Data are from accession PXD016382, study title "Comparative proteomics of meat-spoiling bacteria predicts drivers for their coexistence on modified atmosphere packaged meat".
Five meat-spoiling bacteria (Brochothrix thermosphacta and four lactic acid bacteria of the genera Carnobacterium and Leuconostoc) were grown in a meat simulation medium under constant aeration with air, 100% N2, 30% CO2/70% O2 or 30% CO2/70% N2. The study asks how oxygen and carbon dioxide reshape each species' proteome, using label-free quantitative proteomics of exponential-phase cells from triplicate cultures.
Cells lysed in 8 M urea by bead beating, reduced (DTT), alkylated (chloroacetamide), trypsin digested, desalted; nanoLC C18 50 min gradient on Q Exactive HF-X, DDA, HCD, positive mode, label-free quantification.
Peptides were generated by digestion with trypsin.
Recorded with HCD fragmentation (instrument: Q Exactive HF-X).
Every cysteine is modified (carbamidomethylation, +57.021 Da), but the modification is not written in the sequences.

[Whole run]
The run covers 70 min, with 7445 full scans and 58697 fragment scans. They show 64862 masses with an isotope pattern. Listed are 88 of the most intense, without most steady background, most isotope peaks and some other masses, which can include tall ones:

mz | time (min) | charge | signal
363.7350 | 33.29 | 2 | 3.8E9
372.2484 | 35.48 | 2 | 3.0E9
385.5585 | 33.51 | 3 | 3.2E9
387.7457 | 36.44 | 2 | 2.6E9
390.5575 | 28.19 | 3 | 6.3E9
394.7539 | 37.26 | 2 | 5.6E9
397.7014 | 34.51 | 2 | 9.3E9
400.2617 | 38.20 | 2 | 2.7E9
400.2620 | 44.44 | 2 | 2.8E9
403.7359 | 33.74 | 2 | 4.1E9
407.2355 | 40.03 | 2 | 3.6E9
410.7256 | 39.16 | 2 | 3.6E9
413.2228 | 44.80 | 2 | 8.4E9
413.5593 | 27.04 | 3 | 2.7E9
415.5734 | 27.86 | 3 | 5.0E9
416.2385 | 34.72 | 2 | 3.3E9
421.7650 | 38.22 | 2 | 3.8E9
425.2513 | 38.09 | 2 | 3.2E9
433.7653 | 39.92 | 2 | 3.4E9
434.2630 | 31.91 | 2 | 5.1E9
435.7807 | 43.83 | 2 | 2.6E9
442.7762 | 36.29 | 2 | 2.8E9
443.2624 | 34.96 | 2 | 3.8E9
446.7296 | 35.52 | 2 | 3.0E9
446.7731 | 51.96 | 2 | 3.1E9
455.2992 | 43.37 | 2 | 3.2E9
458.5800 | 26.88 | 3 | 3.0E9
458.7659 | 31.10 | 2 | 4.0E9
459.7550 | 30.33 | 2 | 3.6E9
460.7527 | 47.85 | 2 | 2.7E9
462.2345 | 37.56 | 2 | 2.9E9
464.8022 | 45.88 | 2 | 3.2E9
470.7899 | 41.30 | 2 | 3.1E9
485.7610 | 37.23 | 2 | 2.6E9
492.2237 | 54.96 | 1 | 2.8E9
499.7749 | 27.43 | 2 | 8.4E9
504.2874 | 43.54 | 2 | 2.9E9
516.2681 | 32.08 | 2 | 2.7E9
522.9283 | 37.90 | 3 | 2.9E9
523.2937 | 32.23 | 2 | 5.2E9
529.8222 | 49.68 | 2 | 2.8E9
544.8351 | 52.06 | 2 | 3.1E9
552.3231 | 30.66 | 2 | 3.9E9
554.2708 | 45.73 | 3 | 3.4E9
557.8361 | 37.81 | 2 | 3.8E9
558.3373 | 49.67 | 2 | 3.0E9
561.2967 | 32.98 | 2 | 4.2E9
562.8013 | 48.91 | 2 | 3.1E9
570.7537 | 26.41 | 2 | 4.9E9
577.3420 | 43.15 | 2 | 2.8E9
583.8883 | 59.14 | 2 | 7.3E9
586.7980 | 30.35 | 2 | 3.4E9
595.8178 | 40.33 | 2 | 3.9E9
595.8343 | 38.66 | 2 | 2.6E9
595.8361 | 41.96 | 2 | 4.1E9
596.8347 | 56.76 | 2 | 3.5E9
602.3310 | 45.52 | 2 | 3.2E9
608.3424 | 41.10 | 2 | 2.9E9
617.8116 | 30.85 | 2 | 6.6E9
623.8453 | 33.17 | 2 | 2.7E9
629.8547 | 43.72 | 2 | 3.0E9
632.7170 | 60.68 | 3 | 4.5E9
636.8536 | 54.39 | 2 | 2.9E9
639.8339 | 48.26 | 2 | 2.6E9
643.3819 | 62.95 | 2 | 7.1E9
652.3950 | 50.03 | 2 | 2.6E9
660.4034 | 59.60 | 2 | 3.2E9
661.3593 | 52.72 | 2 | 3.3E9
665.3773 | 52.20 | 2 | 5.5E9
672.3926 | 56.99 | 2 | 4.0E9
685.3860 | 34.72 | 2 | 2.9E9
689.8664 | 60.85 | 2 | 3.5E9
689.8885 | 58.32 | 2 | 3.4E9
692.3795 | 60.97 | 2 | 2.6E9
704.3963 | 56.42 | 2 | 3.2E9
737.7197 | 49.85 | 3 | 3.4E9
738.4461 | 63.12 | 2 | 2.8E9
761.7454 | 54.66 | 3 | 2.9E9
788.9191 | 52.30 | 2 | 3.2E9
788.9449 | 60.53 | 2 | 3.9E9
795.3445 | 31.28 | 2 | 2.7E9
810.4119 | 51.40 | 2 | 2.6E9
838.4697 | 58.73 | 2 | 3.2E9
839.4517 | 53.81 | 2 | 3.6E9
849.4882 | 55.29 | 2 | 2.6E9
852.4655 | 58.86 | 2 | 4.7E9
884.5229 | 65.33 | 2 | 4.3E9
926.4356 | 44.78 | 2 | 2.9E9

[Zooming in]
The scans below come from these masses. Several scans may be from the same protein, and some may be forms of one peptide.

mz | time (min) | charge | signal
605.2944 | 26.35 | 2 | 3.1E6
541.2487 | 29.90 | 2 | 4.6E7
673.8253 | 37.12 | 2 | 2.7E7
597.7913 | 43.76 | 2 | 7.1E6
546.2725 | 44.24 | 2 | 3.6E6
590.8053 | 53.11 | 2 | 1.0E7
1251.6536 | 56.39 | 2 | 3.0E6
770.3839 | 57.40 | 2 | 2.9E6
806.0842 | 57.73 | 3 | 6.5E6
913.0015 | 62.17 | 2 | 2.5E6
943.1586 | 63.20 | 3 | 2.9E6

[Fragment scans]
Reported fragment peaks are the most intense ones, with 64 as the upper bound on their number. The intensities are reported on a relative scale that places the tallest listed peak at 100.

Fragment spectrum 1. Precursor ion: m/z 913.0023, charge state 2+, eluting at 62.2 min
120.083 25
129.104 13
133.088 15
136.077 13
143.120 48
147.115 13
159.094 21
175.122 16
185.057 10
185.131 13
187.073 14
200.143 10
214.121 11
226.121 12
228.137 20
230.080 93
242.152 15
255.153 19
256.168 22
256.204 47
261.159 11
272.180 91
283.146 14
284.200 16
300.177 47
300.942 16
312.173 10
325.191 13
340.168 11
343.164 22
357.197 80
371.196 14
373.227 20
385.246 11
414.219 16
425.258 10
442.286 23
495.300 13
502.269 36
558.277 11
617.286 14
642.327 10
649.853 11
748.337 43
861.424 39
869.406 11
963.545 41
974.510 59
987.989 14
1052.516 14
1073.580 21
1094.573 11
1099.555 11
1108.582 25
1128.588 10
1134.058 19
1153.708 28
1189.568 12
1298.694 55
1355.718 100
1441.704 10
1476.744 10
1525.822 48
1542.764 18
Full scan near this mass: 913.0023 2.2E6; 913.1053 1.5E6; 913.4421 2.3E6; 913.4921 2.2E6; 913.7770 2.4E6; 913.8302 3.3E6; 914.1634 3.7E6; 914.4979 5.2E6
Suggested sequence: WIGIGPQVLIMDEPTR (99%)
Protein: Sugar ABC transporter ATP-binding protein (CNY62_01870, A0A1D2LGT5)
Ion assignments:
159.09,immonium W
175.12,y1
200.14,internal-QV-CO
226.12,internal-PQ
228.14,internal-QV
272.18,a2
283.15,internal-GPQ
284.20,internal-IGI
300.18,b2
325.19,internal-PQV
357.20,b3
373.23,y3
502.27,y4
649.85,y11(2+)
748.34,y6
861.42,y7
974.51,y8
1073.58,y9
1298.69,y11
1355.72,y12
1525.82,y14

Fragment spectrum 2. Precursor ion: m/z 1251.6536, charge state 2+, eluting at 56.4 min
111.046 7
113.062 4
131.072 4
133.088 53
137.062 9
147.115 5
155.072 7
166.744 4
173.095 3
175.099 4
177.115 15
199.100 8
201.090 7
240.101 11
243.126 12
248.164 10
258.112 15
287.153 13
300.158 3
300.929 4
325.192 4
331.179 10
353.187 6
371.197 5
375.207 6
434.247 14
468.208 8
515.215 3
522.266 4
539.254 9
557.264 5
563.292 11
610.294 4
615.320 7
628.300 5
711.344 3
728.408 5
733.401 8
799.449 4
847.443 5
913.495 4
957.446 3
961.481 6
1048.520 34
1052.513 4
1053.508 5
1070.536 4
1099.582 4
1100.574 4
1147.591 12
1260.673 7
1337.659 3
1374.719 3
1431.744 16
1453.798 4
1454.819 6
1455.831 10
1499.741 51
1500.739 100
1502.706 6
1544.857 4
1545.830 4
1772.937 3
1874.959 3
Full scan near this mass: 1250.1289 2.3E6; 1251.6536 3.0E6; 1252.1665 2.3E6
Suggested sequence: no reliable match

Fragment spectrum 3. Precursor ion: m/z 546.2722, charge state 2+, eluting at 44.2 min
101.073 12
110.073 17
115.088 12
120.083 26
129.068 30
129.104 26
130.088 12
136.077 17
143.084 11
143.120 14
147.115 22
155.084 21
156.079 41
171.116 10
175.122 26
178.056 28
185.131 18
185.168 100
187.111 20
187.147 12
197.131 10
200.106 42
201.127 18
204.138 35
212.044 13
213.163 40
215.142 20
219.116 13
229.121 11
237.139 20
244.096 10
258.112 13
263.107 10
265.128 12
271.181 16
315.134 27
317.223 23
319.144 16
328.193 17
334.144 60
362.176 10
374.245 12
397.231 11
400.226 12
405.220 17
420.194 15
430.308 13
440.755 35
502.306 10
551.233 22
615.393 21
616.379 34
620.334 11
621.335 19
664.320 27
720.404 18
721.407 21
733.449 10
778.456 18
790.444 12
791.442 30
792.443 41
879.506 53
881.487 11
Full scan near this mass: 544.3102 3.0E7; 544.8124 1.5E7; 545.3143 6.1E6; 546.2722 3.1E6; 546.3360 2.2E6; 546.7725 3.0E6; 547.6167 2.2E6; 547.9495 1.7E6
Suggested sequence: AGADIIMTYH (99%)
Protein: Delta-aminolevulinic acid dehydratase (hemB, A0A291KIZ4)
Ion assignments:
101.07,a2
110.07,immonium H
129.07,b2
136.08,immonium Y
156.08,y1
200.11,b3
315.13,b4
319.14,y2
420.19,y3
551.23,y4
664.32,y5

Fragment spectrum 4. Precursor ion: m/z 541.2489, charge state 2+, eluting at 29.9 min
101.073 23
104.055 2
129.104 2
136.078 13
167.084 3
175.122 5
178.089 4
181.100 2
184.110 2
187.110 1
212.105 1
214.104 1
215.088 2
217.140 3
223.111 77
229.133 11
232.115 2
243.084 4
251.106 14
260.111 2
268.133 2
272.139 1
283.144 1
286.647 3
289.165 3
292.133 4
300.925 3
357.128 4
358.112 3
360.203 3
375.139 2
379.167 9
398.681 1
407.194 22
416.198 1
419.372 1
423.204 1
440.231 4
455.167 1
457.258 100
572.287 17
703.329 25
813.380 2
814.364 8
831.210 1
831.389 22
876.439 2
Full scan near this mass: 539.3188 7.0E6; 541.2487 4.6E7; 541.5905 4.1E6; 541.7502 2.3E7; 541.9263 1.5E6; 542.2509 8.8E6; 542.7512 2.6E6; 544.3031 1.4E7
Suggested sequence: SYQMDPANR (99%)
Protein: Delta-aminolevulinic acid dehydratase (hemB, A0A291KIZ4)
Ion assignments:
101.07,immonium Q
104.06,immonium M
136.08,immonium Y
175.12,y1
223.11,a2
229.13,y4(2+)
232.12,internal-QM-CO
251.11,b2
260.11,internal-QM
272.14,y2-NH3
283.14,internal-PAN
286.65,y5(2+)
289.17,y2
292.13,internal-YQ
360.20,y3
375.14,internal-QMD
379.17,b3
407.19,y7-H2O(2+)
416.20,y7(2+)
440.23,y4-NH3
457.26,y4
572.29,y5
703.33,y6
813.38,y7-H2O
814.36,y7-NH3
831.39,y7

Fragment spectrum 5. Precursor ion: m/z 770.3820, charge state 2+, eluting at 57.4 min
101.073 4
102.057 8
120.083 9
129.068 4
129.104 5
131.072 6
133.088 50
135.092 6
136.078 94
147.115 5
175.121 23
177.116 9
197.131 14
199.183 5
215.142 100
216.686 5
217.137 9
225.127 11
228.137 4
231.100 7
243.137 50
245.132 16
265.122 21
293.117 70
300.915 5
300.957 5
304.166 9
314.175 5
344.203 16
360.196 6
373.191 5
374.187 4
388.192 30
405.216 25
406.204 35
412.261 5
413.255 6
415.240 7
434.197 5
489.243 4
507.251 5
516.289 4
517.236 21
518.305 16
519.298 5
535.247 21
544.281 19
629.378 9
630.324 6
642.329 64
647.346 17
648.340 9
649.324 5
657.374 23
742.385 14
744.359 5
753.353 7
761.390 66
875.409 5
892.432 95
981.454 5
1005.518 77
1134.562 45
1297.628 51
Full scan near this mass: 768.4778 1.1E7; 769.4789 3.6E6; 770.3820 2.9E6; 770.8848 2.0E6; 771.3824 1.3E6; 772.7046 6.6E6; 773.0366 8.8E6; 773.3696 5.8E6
Suggested sequence: EIYELMNELTER (99%)
Protein: Sugar ABC transporter ATP-binding protein (CNY62_01870, A0A1D2LGT5)
Ion assignments:
102.06,a1
136.08,immonium Y
175.12,y1
215.14,a2
225.13,b2-H2O
231.10,internal-TE
243.14,b2
265.12,internal-YE-CO
293.12,internal-YE
304.17,y2
388.19,b3-H2O
405.22,y3
406.20,b3
507.25,a4
517.24,b4-H2O
518.31,y4
535.25,b4
630.32,b5-H2O
647.35,y5
649.32,y10(2+)
744.36,y6-NH3
761.39,y6
875.41,b7-H2O
892.43,y7
1005.52,y8
1134.56,y9
1297.63,y10

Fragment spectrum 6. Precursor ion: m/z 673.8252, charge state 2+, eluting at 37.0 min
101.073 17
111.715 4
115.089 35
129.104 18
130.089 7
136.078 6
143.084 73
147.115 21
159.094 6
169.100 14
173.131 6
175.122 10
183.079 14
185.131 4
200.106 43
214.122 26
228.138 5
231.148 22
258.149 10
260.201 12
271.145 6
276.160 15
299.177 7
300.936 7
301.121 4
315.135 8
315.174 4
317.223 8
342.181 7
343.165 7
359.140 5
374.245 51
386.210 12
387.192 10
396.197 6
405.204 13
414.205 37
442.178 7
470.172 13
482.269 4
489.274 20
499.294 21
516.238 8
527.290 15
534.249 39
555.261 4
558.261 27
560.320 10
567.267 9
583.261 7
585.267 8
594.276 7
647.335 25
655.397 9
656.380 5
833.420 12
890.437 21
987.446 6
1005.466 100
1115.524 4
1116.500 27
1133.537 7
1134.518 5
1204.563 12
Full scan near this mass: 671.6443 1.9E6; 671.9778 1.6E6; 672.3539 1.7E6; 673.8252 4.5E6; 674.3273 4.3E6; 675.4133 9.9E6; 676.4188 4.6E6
Suggested sequence: AAAQN[+0.9840]GWIEEEK (99%)
Protein: Delta-aminolevulinic acid dehydratase (hemB, A0A291KIZ4)
Ion assignments:
101.07,immonium Q
115.09,a2
129.10,y1-H2O
130.09,y1-NH3
143.08,b2
147.12,y1
159.09,immonium W
200.11,internal-AQ
214.12,b3
258.15,y2-H2O
271.15,internal-AAQ
276.16,y2
301.12,internal-QN[+0.9840]G
315.14,internal-AQN[+0.9840]
342.18,b4
359.14,internal-N[+0.9840]GW
387.19,y3-H2O
405.20,y3
516.24,y4-H2O
534.25,y4
558.26,y9-H2O(2+)
567.27,y9(2+)
594.28,y10-NH3(2+)
647.34,y5
833.42,y6
890.44,y7
1005.47,y8
1115.52,y9-H2O
1116.50,y9-NH3
1133.54,y9
1204.56,y10

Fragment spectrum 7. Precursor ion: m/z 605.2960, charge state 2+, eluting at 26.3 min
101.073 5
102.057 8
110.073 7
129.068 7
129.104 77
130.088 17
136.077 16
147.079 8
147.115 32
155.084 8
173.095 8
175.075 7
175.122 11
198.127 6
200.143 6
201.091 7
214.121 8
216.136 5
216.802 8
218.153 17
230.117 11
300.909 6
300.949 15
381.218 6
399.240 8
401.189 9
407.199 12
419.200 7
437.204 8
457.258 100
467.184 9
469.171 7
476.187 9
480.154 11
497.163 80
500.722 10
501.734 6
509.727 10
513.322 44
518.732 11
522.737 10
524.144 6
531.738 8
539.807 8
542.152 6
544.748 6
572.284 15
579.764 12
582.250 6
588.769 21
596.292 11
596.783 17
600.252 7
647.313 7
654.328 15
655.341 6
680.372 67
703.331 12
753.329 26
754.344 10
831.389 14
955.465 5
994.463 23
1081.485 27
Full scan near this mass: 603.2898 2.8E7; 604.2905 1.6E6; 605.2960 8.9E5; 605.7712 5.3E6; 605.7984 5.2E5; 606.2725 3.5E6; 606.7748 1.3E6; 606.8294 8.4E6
Relative to scan 4, the neutral mass is about 128.09 Da heavier. The peaks in common include that scan's y1, y4, y5, y6 and y7.
Suggested sequence: KSYQMDPANR (99%)
Protein: Delta-aminolevulinic acid dehydratase (hemB, A0A291KIZ4)
Ion assignments:
101.07,immonium Q
136.08,immonium Y
175.12,y1
198.13,b2-H2O
216.14,b2
407.20,y7-H2O(2+)
457.26,y4
509.73,b9-NH3(2+)
572.28,y5
596.29,p-H2O(2+)
596.78,p-NH3(2+)
703.33,y6
753.33,b6
831.39,y7
994.46,y8
1081.49,y9

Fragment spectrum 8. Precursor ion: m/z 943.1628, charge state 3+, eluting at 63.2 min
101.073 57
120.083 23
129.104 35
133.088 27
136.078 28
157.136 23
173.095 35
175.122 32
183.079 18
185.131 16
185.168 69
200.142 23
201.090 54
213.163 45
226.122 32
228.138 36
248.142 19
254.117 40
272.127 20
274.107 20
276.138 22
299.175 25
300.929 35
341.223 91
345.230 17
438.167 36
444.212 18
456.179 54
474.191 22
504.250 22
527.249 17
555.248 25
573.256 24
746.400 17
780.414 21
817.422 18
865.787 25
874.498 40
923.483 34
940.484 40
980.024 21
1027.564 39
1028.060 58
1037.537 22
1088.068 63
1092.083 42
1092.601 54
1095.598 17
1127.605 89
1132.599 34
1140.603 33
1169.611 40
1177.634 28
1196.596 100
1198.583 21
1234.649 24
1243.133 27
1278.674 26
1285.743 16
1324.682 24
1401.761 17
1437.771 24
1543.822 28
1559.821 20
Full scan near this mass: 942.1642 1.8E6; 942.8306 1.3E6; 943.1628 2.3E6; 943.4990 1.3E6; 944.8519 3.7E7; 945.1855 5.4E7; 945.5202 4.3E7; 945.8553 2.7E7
Suggested sequence: EAASDVAEGADFLIIKPAM[+15.9949]AYMDIIR as its M+1 isotope (50%) / EAASDVAEGADFLIIKPAMAYM[+15.9949]DIIR as its M+1 isotope (40%)
Protein: Delta-aminolevulinic acid dehydratase (hemB, A0A291KIZ4)
Ion assignments (first sequence):
120.08,immonium F
136.08,immonium Y
173.10,a2
175.12,y1
183.08,b2-H2O
201.09,b2
254.12,b3-H2O
272.13,b3
274.11,internal-ASD
456.18,b5-H2O
474.19,b5
555.25,b6-H2O
573.26,b6
1027.56,y18(2+)
1028.06,y18(2+) M+1
1092.08,y19(2+)
1095.60,y20-CH4SO(2+)
1127.61,y20(2+)
1132.60,y10-CH4SO
1196.60,y10
1234.65,y22(2+)
1324.68,y11
1437.77,y12

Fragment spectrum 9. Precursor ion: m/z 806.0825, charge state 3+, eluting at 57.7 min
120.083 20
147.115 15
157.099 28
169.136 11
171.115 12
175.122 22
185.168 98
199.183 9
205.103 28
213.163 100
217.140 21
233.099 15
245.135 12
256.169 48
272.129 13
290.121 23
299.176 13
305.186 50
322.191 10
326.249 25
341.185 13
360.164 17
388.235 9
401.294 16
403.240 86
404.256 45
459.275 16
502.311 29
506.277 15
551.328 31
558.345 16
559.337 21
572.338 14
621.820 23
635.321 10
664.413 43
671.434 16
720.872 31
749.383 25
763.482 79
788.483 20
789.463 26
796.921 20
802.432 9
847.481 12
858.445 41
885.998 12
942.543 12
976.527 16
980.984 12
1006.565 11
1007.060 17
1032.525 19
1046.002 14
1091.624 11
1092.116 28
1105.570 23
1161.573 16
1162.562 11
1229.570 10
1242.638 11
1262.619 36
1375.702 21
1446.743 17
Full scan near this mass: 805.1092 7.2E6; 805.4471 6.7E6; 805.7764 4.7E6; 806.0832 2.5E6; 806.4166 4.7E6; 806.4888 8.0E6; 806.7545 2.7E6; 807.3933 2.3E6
Suggested sequence: VIIMDEPTAALTETETEHLFR (99%)
Protein: Sugar ABC transporter ATP-binding protein (CNY62_01870, A0A1D2LGT5)
Ion assignments:
120.08,immonium F
175.12,y1
185.17,a2
213.16,b2
256.17,internal-AAL
322.19,y2
326.25,b3
341.19,internal-PTAA
360.16,internal-IMD
572.34,y4
802.43,y6
858.45,y15(2+)
1032.53,y8
1046.00,y18(2+)
1161.57,y9
1262.62,y10
1375.70,y11
1446.74,y12

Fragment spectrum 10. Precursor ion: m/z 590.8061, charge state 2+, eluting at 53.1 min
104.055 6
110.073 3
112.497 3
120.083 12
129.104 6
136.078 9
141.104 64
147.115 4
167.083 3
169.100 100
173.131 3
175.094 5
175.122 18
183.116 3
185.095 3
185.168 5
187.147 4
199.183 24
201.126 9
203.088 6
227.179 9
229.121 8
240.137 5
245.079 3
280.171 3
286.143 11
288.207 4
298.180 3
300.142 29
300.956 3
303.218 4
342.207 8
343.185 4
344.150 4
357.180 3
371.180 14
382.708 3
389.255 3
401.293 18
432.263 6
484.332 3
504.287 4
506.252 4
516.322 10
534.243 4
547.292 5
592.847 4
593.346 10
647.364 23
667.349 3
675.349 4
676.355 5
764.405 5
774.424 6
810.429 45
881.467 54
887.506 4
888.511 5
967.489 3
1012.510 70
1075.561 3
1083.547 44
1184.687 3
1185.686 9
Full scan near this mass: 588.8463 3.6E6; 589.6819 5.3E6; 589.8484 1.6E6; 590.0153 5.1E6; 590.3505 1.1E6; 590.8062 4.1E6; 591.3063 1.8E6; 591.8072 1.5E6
Suggested sequence: PAMAYMDIIR (99%)
Protein: Delta-aminolevulinic acid dehydratase (hemB, A0A291KIZ4)
Ion assignments:
104.06,immonium M
136.08,immonium Y
141.10,a2
169.10,b2
175.09,internal-AM-CO
175.12,y1
199.18,internal-II-CO
201.13,internal-DI-CO
203.09,internal-AM
227.18,internal-II
229.12,internal-DI
288.21,y2
300.14,b3
342.21,internal-DII
343.19,a4
371.18,b4
401.29,y3
506.25,a5
516.32,y4
534.24,b5
647.36,y5
810.43,y6
881.47,y7
1012.51,y8
1083.55,y9

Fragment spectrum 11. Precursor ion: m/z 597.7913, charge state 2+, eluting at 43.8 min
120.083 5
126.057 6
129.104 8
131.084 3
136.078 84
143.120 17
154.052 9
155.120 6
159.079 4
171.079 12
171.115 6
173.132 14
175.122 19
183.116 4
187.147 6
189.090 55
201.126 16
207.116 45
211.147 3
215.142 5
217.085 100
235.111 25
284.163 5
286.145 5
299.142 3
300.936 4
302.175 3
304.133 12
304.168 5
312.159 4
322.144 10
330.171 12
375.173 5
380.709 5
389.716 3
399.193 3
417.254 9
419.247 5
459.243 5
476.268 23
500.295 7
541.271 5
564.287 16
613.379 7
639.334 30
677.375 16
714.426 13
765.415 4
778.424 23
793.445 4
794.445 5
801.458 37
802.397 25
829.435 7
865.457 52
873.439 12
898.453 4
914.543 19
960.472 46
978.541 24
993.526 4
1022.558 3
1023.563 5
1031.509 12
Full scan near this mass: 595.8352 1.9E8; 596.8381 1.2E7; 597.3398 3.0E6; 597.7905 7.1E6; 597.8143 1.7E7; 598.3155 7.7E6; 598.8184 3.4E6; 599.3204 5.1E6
Suggested sequence: YASAYYGPFR (99%)
Protein: Delta-aminolevulinic acid dehydratase (hemB, A0A291KIZ4)
Ion assignments:
120.08,immonium F
136.08,immonium Y
175.12,y1
207.12,a2
235.11,b2
304.13,b3-H2O
322.14,b3
375.17,b4-H2O
419.25,y3
459.24,y4-NH3
476.27,y4
639.33,y5
802.40,y6
873.44,y7
960.47,y8
1031.51,y9
Likely also present: SELSTLM[+15.9949]IER, charge 2, m/z 597.82; its peaks: b2 217.09, y2 304.17, b3 330.17, y3 417.25, y4 564.29, y5 677.38, y6 778.42, y7 865.46, y8 978.54

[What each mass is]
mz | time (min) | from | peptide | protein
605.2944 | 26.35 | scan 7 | KSYQMDPANR | hemB
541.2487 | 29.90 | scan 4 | SYQMDPANR | hemB
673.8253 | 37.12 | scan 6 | AAAQN[+0.9840]GWIEEEK | hemB
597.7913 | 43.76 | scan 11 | YASAYYGPFR | hemB
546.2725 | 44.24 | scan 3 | AGADIIMTYH | hemB
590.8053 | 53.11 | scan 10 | PAMAYMDIIR | hemB
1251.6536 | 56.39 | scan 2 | no label | -
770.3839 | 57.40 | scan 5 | EIYELMNELTER | Sugar ABC transporter ATP-binding protein (A0A1D2LGT5)
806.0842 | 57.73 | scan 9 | VIIMDEPTAALTETETEHLFR | Sugar ABC transporter ATP-binding protein (A0A1D2LGT5)
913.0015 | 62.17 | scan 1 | WIGIGPQVLIMDEPTR | Sugar ABC transporter ATP-binding protein (A0A1D2LGT5)
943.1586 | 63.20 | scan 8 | EAASDVAEGADFLIIKPAM[+15.9949]AYMDIIR as its M+1 isotope (site uncertain) | hemB

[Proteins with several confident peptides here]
- Scans 1, 5 and 9: 3 peptides of Sugar ABC transporter ATP-binding protein (CNY62_01870, A0A1D2LGT5). These scans cover residues 159-179, 406-421 and 430-441 of its 492 residues.
- Scans 3, 4, 6, 7, 8, 10 and 11: 7 peptides of Delta-aminolevulinic acid dehydratase (hemB, A0A291KIZ4). These scans cover residues 201-210, 223-232, 238-263, 287-298 and 310-319 of its 330 residues.